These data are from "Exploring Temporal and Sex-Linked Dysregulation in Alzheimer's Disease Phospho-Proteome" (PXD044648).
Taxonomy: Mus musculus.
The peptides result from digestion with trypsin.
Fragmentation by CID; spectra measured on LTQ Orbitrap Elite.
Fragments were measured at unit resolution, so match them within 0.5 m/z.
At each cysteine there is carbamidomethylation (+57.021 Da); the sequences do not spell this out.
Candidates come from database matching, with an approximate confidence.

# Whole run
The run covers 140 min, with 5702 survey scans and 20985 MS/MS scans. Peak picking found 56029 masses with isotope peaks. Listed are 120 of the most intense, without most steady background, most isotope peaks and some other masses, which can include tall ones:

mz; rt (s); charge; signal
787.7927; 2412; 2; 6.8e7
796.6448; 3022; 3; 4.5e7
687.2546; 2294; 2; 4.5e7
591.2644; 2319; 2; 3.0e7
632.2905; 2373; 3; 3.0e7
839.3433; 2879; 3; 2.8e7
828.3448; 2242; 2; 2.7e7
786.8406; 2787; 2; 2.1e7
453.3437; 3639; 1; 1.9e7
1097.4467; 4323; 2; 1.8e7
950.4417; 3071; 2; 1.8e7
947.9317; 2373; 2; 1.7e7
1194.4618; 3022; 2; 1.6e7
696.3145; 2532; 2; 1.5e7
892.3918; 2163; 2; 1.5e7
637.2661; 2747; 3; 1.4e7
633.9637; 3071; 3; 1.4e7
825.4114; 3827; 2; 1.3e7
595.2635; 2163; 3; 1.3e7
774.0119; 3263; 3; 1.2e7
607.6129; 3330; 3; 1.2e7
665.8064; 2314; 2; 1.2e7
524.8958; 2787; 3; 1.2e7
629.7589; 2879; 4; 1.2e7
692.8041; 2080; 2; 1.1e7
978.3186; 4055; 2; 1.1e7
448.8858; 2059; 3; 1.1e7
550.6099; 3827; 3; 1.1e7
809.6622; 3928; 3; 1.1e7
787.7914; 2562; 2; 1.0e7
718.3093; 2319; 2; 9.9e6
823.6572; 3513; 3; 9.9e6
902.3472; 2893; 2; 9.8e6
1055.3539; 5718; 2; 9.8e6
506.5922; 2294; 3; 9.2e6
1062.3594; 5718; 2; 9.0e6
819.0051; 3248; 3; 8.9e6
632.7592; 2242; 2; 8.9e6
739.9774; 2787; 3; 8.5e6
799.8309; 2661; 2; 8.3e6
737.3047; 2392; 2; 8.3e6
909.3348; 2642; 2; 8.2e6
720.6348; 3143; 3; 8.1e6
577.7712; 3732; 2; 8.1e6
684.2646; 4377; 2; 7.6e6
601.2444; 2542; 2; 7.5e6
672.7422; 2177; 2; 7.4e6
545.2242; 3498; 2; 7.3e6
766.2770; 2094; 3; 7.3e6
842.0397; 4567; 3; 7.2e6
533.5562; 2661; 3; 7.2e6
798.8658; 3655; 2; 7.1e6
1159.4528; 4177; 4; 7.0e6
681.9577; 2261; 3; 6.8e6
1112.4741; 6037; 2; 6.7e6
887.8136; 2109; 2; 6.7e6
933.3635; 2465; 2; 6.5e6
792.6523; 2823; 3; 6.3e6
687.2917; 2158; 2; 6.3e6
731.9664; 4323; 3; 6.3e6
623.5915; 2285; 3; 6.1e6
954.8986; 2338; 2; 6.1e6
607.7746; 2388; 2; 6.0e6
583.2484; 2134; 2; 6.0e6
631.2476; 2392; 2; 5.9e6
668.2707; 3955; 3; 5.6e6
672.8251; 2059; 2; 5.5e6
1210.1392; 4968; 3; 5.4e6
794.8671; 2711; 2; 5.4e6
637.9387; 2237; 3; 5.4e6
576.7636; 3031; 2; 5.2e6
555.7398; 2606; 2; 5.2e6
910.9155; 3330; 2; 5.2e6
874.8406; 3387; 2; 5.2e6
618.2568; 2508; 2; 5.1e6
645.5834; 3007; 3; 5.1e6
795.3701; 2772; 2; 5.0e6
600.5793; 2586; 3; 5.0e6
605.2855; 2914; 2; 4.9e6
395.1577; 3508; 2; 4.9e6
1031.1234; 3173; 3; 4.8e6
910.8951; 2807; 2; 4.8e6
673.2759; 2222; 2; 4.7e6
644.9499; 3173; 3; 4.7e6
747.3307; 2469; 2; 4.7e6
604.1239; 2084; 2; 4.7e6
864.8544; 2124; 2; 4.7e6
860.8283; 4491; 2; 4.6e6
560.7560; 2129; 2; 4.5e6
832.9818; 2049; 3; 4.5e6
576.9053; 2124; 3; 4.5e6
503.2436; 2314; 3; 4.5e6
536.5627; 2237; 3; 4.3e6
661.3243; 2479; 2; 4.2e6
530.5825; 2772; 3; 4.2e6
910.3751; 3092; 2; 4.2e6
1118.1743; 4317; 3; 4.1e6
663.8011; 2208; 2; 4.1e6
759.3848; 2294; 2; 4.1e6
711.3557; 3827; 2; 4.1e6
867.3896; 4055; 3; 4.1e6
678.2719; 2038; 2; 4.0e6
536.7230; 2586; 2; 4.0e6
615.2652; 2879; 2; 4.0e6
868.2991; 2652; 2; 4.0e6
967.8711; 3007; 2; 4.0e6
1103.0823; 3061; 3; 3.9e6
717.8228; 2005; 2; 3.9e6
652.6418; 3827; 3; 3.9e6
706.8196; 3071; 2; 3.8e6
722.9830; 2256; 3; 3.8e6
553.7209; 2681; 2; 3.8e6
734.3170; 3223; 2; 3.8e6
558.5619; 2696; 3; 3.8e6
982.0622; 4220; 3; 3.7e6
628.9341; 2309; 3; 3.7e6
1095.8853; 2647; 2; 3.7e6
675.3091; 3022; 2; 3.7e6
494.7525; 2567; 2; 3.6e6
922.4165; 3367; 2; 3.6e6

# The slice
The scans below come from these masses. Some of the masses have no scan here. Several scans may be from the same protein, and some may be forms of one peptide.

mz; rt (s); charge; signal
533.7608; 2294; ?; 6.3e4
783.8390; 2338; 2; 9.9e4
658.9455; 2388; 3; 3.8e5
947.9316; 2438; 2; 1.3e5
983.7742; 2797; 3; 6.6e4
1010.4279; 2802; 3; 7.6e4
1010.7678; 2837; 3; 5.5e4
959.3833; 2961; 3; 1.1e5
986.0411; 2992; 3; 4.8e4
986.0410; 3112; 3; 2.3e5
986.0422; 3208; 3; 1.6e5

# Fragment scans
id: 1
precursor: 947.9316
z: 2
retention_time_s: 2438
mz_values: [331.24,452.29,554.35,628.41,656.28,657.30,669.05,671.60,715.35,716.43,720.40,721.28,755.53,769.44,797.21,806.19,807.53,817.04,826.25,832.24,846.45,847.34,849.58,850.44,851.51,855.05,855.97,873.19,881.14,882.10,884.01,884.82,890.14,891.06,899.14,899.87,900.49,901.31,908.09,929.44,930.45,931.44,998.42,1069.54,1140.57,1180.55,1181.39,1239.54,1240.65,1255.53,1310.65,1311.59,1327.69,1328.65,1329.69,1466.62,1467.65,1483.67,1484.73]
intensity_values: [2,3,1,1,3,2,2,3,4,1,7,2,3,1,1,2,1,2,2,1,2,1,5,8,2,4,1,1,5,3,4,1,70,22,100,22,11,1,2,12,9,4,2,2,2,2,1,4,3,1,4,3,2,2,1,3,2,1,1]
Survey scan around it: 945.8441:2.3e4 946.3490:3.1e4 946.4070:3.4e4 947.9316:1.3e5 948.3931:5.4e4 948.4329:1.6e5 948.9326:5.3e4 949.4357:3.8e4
Leading candidate: GEATAERPGEAAVASS[+79.9663]PSK
Assignment confidence: 60%
Other contenders: GEATAERPGEAAVASSPS[+79.9663]K (prob. 30%); GEATAERPGEAAVAS[+79.9663]SPSK (prob. 10%)
Too few site-determining ions to place the modification firmly.
Fragment matches, assuming the first:
| m/z | ion |
|---|---|
| 899.14 | prec-H3PO4²⁺ |
| 1239.54 | b13 |
| 715.35 | b7 |
| 855.05 | y17²⁺ |
| 1310.65 | b14 |
| 1240.65 | b13 iso1 |
| 656.28 | y6 |
| 1466.62 | b16-H3PO4 |
| 1311.59 | b14 iso1 |
| 755.53 | y7 |
| 1467.65 | b16-H3PO4 iso1 |
| 806.19 | y17-H3PO4²⁺ |
| 1069.54 | b11 |
| 998.42 | b10 |
| 1140.57 | b12 |
| 716.43 | b7 iso1 |

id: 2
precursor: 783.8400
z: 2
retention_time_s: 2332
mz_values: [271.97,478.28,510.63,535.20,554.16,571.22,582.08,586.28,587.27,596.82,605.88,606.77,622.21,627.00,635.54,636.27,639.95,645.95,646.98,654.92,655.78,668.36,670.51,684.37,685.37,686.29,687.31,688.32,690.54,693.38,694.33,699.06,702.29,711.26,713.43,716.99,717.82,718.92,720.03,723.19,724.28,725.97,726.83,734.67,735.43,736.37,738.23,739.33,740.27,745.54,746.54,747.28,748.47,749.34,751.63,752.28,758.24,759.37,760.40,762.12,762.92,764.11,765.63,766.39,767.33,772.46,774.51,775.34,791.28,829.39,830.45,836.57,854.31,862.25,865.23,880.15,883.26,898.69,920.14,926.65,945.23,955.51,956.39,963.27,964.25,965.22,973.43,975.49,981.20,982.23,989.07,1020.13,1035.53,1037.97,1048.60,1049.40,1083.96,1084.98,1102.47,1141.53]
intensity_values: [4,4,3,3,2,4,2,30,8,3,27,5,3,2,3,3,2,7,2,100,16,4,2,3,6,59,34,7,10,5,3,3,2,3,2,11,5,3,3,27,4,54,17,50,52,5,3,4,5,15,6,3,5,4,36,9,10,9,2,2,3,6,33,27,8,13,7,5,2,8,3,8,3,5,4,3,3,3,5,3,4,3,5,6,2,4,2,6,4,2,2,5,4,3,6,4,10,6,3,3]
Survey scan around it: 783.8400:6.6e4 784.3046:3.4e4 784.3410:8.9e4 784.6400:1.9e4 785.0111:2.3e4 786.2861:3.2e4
Leading candidate: EEPASGS[+79.9663]AATPAAAEK
Assignment confidence: 70%
Other contenders: EEPAS[+79.9663]GSAATPAAAEK (prob. 30%)
Too few site-determining ions to place the modification firmly.
Fragment matches, assuming the first:
| m/z | ion |
|---|---|
| 654.92 | y14²⁺ |
| 734.67 | prec-H3PO4²⁺ |
| 586.28 | y6 |
| 605.88 | y14-H3PO4²⁺ |
| 758.24 | y8 |
| 829.39 | y9 |
| 587.27 | y6 iso1 |
| 963.27 | b10-H2O |
| 862.25 | b9-H2O |
| 571.22 | b6 |
| 981.20 | b10 |
| 830.45 | y9 iso1 |
| 955.51 | y11-H3PO4 |
| 880.15 | b9 |
| 883.26 | b10-H3PO4 |
| 711.26 | b8-H3PO4 |
| 738.23 | b7 |
| 964.25 | b10-H2O iso1 |
| 791.28 | b8-H2O |
| 982.23 | b10 iso1 |

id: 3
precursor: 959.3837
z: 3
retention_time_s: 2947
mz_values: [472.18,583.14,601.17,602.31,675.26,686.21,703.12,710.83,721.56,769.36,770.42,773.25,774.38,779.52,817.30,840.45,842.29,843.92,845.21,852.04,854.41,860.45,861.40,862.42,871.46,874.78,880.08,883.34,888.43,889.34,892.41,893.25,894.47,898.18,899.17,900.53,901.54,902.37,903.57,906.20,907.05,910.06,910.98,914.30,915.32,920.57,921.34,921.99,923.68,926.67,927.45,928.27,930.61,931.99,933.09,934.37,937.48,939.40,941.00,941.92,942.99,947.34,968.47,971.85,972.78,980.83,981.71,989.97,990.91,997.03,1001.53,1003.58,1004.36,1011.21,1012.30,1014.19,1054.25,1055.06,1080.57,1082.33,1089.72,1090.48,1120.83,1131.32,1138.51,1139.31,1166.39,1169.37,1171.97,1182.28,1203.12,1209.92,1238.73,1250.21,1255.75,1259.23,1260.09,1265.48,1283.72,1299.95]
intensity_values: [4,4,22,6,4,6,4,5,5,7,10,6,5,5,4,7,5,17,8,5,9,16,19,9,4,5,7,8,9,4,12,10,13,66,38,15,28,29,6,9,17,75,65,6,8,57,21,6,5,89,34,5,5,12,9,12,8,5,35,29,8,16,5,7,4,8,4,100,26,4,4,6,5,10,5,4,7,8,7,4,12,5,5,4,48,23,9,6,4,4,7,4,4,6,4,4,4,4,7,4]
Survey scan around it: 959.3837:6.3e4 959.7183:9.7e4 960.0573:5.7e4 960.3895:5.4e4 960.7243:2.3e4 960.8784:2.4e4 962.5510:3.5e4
Leading candidate: EAAEAEPAEPSSPAAEAEGAS[+79.9663]ASSTSS[+79.9663]PK
Assignment confidence: 30%
Other contenders: EAAEAEPAEPSS[+79.9663]PAAEAEGASASSTSS[+79.9663]PK (prob. 30%); EAAEAEPAEPSSPAAEAEGAS[+79.9663]ASSTS[+79.9663]SPK (prob. 5%); EAAEAEPAEPSS[+79.9663]PAAEAEGASASSTS[+79.9663]SPK (prob. 5%)
Too few site-determining ions to place the modification firmly.
Fragment matches, assuming the first:
| m/z | ion |
|---|---|
| 989.97 | y20²⁺ |
| 926.67 | prec-H3PO4³⁺ |
| 1138.51 | y23²⁺ |
| 941.00 | y20-H3PO4²⁺ or y19²⁺ |
| 601.17 | b6 |
| 860.45 | b18-H2O²⁺ |
| 1089.72 | y22²⁺ or y23-H3PO4²⁺ |
| 892.41 | y19-H3PO4²⁺ |
| 1011.21 | y9 |
| 770.42 | y15²⁺ |
| 854.41 | y17²⁺ |
| 773.25 | y7 |
| 686.21 | y6 |
| 602.31 | b6 iso1 |
| 1169.37 | b12 |
| 1012.30 | y9 iso1 |
| 675.26 | y7-H3PO4 |
| 472.18 | b5 |
| 583.14 | b6-H2O |

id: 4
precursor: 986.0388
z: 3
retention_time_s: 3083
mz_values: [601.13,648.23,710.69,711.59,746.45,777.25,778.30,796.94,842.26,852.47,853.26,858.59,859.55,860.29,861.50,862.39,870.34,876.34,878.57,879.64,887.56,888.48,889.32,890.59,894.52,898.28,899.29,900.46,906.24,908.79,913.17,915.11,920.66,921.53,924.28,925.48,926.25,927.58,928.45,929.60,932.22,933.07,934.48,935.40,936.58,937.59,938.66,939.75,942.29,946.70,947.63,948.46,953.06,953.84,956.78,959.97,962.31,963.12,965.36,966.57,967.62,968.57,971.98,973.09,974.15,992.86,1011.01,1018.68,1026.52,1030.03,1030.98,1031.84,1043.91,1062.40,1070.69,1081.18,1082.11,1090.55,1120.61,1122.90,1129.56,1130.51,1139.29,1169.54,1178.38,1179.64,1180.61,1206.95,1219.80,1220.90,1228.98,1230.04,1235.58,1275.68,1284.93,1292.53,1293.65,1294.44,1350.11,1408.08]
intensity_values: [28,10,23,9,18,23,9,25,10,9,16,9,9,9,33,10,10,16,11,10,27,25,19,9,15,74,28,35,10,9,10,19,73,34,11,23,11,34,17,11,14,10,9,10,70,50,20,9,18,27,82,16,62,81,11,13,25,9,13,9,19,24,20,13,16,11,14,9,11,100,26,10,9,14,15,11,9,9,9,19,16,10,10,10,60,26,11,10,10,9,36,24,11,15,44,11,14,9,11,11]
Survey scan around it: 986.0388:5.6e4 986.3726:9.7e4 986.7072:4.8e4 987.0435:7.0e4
Leading candidate: not identified

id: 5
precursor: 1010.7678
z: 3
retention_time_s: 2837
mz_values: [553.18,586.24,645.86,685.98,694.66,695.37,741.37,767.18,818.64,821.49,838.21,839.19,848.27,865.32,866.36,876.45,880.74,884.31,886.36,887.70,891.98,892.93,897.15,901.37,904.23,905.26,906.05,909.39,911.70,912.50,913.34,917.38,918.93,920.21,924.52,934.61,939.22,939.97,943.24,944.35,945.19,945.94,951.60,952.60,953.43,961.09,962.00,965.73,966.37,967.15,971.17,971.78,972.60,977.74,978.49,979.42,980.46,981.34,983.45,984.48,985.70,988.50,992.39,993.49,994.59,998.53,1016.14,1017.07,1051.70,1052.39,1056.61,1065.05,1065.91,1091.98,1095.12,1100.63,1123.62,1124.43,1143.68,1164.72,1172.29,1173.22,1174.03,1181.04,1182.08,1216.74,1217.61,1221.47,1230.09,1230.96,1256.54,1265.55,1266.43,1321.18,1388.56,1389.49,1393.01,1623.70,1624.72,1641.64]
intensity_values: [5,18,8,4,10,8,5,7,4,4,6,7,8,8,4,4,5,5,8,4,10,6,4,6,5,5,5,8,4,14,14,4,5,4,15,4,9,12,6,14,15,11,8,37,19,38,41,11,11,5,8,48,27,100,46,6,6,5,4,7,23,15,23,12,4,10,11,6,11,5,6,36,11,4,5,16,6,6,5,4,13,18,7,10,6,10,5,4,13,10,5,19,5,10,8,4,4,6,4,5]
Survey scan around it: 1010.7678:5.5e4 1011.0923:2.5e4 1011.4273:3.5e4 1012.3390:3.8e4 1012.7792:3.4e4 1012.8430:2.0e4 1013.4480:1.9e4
Leading candidate: EELQAN[+0.9840]GSAPAADKEEPAS[+79.9663]GSAAT[+79.9663]PAAAEK picked at isotope +1
Assignment confidence: 90%
Fragment matches:
| m/z | ion |
|---|---|
| 977.74 | prec-H3PO4³⁺ |
| 1065.05 | y21²⁺ |
| 1265.55 | y26²⁺ |
| 586.24 | y6 |
| 1100.63 | y22²⁺ |
| 924.52 | y28³⁺ |
| 945.19 | y18²⁺ |
| 1230.09 | y25²⁺ |
| 1172.29 | y24²⁺ |
| 939.97 | b19-H3PO4²⁺ |
| 1016.14 | y21-H3PO4²⁺ or y20²⁺ |
| 998.53 | b10 |
| 1216.74 | y26-H3PO4²⁺ |
| 1181.04 | y25-H3PO4²⁺ |
| 1388.56 | y14 |
| 909.39 | y9 |
| 901.37 | b9 |
| 1095.12 | y23-H3PO4²⁺ |
| 1641.64 | b16 |
| 1393.01 | b29-H3PO4²⁺ |
| 1389.49 | y14 iso1 |

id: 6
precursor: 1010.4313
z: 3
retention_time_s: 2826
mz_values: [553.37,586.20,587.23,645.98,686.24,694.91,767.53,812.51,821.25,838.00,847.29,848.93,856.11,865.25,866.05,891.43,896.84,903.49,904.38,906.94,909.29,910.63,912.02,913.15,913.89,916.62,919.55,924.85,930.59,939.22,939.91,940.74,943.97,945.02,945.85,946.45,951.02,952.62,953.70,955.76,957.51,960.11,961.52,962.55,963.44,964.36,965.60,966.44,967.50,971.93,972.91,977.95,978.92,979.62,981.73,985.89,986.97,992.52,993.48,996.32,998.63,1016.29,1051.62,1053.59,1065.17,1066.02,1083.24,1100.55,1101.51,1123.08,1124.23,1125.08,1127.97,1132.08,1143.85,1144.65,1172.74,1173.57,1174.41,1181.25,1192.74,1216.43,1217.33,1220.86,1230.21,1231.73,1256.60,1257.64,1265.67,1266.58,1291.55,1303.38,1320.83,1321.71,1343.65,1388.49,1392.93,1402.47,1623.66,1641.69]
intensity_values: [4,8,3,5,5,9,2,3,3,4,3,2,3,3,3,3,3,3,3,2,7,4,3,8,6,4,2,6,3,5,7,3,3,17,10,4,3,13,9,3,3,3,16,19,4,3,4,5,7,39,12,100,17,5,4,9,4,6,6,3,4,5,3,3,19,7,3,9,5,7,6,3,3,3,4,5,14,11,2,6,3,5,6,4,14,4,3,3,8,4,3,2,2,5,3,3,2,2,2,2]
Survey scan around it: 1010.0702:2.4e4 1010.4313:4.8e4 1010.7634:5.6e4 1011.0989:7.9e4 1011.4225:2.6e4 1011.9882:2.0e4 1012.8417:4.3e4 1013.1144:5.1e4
Leading candidate: EELQAN[+0.9840]GSAPAADKEEPAS[+79.9663]GSAAT[+79.9663]PAAAEK
Assignment confidence: 90%
Fragment matches:
| m/z | ion |
|---|---|
| 977.95 | prec-H3PO4³⁺ |
| 971.93 | y19-H2O²⁺ |
| 1065.17 | y21²⁺ |
| 961.52 | y29-H2O³⁺ |
| 1230.21 | y25²⁺ |
| 1172.74 | y24²⁺ |
| 694.91 | y14²⁺ |
| 1100.55 | y22²⁺ |
| 939.91 | b19-H3PO4²⁺ |
| 686.24 | b6 |
| 1257.64 | b26-H3PO4²⁺ |
| 1388.49 | y14 |
| 1053.59 | y11 |
| 1291.55 | y13 |
| 1641.69 | b16 |

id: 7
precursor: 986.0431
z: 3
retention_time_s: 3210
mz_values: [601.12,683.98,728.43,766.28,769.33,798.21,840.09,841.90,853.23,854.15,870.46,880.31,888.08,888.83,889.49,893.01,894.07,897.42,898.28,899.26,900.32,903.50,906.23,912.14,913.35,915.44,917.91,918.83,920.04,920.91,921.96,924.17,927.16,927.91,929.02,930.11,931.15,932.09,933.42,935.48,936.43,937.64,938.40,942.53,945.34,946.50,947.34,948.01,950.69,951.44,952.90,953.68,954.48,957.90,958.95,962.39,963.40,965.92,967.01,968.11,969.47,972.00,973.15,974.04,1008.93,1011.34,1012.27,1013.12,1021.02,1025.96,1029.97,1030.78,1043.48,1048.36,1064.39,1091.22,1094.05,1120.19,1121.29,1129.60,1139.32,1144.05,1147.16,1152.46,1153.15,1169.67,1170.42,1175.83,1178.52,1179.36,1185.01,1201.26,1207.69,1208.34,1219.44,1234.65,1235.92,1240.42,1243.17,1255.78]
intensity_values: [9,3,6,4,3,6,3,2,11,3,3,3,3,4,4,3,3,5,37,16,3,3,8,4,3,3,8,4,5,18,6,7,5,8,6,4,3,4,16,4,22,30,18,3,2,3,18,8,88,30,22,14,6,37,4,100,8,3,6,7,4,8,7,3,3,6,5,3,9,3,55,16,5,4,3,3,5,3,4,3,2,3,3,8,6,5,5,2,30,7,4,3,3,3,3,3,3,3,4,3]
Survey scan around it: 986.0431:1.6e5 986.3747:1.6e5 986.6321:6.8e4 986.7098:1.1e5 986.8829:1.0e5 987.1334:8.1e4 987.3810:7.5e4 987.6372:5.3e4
Leading candidate: EAAEAEPAEPSS[+79.9663]PAAEAEGASASS[+79.9663]TSS[+79.9663]PK
Assignment confidence: 20%
Other contenders: EAAEAEPAEPSS[+79.9663]PAAEAEGASAS[+79.9663]STSS[+79.9663]PK (prob. 15%); EAAEAEPAEPSS[+79.9663]PAAEAEGASASSTS[+79.9663]S[+79.9663]PK (prob. 10%); EAAEAEPAEPSS[+79.9663]PAAEAEGASASST[+79.9663]SS[+79.9663]PK (prob. 5%)
Too few site-determining ions to place the modification firmly.
Fragment matches, assuming the first:
| m/z | ion |
|---|---|
| 1029.97 | y20²⁺ |
| 898.28 | b9 |
| 1178.52 | y23²⁺ |
| 937.64 | y18²⁺ or b19²⁺ |
| 899.26 | b9 iso1 |
| 853.23 | y7 |
| 1021.02 | y20-H2O²⁺ |
| 601.12 | b6 |
| 906.23 | y8-H2O |
| 1011.34 | y9 |
| 1012.27 | y9 iso1 |
| 769.33 | b8 |
| 1139.32 | y11 |

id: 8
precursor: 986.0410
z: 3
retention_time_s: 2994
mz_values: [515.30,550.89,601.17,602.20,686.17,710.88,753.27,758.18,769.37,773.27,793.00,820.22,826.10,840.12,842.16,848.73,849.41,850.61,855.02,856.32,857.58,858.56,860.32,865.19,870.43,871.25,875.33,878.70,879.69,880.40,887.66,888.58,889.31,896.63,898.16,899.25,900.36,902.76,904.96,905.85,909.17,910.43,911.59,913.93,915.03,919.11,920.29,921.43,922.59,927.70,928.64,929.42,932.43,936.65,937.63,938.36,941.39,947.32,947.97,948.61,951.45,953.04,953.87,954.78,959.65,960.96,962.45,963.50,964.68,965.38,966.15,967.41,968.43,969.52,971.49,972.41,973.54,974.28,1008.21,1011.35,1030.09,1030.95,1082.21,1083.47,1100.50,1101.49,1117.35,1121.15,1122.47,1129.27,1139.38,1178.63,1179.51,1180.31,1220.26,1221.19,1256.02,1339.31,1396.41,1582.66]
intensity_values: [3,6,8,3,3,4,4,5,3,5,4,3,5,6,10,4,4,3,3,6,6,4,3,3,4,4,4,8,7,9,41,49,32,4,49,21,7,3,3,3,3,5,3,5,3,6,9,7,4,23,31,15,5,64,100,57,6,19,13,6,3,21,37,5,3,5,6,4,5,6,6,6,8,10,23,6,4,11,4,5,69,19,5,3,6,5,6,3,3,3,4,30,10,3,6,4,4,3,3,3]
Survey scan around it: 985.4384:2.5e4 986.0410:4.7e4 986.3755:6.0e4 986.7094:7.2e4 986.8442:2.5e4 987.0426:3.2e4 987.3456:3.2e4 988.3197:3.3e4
Leading candidate: EAAEAEPAEPSS[+79.9663]PAAEAEGAS[+79.9663]ASSTSS[+79.9663]PK
Assignment confidence: 40%
Other contenders: EAAEAEPAEPSS[+79.9663]PAAEAEGAS[+79.9663]ASSTS[+79.9663]SPK (prob. 10%); EAAEAEPAEPS[+79.9663]SPAAEAEGAS[+79.9663]ASSTSS[+79.9663]PK (prob. 10%)
Too few site-determining ions to place the modification firmly.
Fragment matches, assuming the first:
| m/z | ion |
|---|---|
| 937.63 | y18²⁺ or b19²⁺ |
| 1030.09 | y20²⁺ |
| 898.16 | b9 |
| 953.87 | prec-H3PO4³⁺ |
| 889.31 | b19-H3PO4²⁺ or y18-H3PO4²⁺ |
| 1178.63 | y23²⁺ |
| 899.25 | b9 iso1 |
| 880.40 | b9-H2O |
| 601.17 | b6 |
| 1011.35 | y9 |
| 773.27 | y7 |
| 1139.38 | y11 |
| 602.20 | b6 iso1 |
| 769.37 | b8 |

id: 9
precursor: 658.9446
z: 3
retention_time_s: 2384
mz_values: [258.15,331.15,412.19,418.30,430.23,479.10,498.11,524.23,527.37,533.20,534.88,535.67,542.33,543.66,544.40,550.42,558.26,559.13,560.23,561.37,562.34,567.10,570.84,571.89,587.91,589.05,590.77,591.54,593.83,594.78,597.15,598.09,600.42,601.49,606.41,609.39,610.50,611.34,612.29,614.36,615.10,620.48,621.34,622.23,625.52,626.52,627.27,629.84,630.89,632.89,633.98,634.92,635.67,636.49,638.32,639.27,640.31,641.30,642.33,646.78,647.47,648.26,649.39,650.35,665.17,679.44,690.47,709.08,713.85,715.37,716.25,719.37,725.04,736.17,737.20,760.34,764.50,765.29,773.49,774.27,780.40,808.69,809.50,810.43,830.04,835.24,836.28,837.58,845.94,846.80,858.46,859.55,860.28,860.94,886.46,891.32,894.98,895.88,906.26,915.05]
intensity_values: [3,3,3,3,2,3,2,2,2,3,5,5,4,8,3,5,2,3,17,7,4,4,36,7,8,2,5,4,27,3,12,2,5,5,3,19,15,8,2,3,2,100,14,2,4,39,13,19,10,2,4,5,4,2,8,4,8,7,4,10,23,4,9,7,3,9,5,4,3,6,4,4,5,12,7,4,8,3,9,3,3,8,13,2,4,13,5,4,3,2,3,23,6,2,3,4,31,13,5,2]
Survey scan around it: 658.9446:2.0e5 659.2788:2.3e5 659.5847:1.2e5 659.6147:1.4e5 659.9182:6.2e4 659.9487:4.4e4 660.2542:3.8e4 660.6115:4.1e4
Leading candidate: GEATAERPGEAAVAS[+79.9663]S[+79.9663]PSK
Assignment confidence: 70%
Other contenders: GEATAERPGEAAVASS[+79.9663]PS[+79.9663]K (prob. 15%); GEATAERPGEAAVAS[+79.9663]SPS[+79.9663]K (prob. 10%)
Too few site-determining ions to place the modification firmly.
Fragment matches, assuming the first:
| m/z | ion |
|---|---|
| 620.48 | b13²⁺ |
| 626.52 | prec-H3PO4³⁺ |
| 570.84 | b12²⁺ |
| 894.98 | y17²⁺ |
| 859.55 | y16²⁺ |
| 835.24 | y7 |
| 597.15 | y17³⁺ |
| 736.17 | y6 |
| 646.78 | b14-H2O²⁺ |
| 773.49 | y14²⁺ |
| 638.32 | y6-H3PO4 |
| 764.50 | y14-H2O²⁺ |
| 808.69 | y15²⁺ |
| 715.37 | b7 |
| 836.28 | y7 iso1 |
| 690.47 | b15-H3PO4²⁺ |
| 639.27 | y6-H3PO4 iso1 |
| 716.25 | b7 iso1 |
| 258.15 | b3 |
| 665.17 | y5 |
| 498.11 | y4 |
| 430.23 | b5 |

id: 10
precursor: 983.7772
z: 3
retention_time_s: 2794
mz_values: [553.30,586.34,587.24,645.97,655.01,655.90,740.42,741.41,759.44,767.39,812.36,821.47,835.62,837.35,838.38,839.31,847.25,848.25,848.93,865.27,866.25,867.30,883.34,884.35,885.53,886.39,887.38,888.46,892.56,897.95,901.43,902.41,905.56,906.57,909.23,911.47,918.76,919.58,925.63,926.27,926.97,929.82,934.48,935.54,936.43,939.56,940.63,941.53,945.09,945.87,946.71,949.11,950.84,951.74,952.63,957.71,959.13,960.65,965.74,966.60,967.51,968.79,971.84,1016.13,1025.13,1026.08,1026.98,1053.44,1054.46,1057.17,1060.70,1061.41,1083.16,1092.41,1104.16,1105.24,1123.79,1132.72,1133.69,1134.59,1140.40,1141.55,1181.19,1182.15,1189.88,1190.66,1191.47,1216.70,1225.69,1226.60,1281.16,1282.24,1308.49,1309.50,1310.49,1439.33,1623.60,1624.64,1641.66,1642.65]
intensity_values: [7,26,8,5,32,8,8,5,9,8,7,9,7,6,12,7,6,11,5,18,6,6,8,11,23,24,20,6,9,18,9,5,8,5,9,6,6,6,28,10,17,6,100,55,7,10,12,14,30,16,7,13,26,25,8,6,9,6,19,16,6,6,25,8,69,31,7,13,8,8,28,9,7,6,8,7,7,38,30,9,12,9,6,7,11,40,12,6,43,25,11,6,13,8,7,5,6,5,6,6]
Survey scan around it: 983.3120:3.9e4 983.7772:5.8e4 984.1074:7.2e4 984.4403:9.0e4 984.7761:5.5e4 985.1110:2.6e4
Against scan 6, the neutral mass is about 79.96 Da lighter. Shared peaks include that scan's b16 and y11. Shifted by that mass, divided by the ion's charge: scan 6's y14 to 1308.49, y14²⁺ to 655.01, y21²⁺ to 1025.13, y22²⁺ to 1060.70, y24²⁺ to 1132.72.
Leading candidate: EELQAN[+0.9840]GSAPAADKEEPASGS[+79.9663]AATPAAAEK
Assignment confidence: 85%
Fragment matches:
| m/z | ion |
|---|---|
| 1025.13 | y21²⁺ |
| 1225.69 | y26²⁺ |
| 1132.72 | y24²⁺ |
| 655.01 | y14²⁺ |
| 1060.70 | y22²⁺ |
| 586.34 | y6 |
| 897.95 | y28³⁺ |
| 1053.44 | y11 |
| 1308.49 | y14 |
| 949.11 | b19²⁺ |
| 1140.40 | y12 or b12 |
| 1189.88 | y25²⁺ |
| 848.25 | y17²⁺ |
| 884.35 | b9-NH3 |
| 821.47 | b16²⁺ |
| 1061.41 | b21²⁺ |
| 901.43 | b9 |
| 905.56 | y18²⁺ or b18²⁺ |
| 1309.50 | y14 iso1 |
| 1104.16 | y23²⁺ |
| 1016.13 | y21-H2O²⁺ |
| 883.34 | b9-H2O |
| 740.42 | y8-H2O |
| 1054.46 | y11 iso1 |
| 587.24 | y6 iso1 |
| 1182.15 | b25-H3PO4²⁺ |
| 1083.16 | b23-H3PO4²⁺ |
| 553.30 | b5-H2O |
| 1641.66 | b16 |
| 1642.65 | b16 iso1 |
| 902.41 | b9 iso1 |

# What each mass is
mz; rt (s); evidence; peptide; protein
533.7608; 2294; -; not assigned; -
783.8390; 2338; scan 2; EEPASGS[+79.9663]AATPAAAEK (site uncertain); Marcks
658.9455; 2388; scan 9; GEATAERPGEAAVAS[+79.9663]S[+79.9663]PSK (site uncertain); Marcks
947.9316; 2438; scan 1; GEATAERPGEAAVASS[+79.9663]PSK (site uncertain); Marcks
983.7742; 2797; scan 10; EELQAN[+0.9840]GSAPAADKEEPASGS[+79.9663]AATPAAAEK; Marcks
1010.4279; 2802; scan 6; EELQAN[+0.9840]GSAPAADKEEPAS[+79.9663]GSAAT[+79.9663]PAAAEK; Marcks
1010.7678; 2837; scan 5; EELQAN[+0.9840]GSAPAADKEEPAS[+79.9663]GSAAT[+79.9663]PAAAEK picked at isotope +1; Marcks
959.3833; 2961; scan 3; EAAEAEPAEPSSPAAEAEGAS[+79.9663]ASSTSS[+79.9663]PK (only a guess); Marcks, if the peptide is right
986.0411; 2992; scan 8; EAAEAEPAEPSS[+79.9663]PAAEAEGAS[+79.9663]ASSTSS[+79.9663]PK (only a guess); Marcks, if the peptide is right
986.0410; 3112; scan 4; not assigned; -
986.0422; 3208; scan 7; EAAEAEPAEPSS[+79.9663]PAAEAEGASASS[+79.9663]TSS[+79.9663]PK (only a guess); Marcks, if the peptide is right

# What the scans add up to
- Scans 1, 2, 5, 6, 9 and 10: 3 peptides of Myristoylated alanine-rich C-kinase substrate (Marcks, P26645). These scans cover residues 12-30 and 56-85 of its 309 residues. Scans 3, 7 and 8 may belong here too.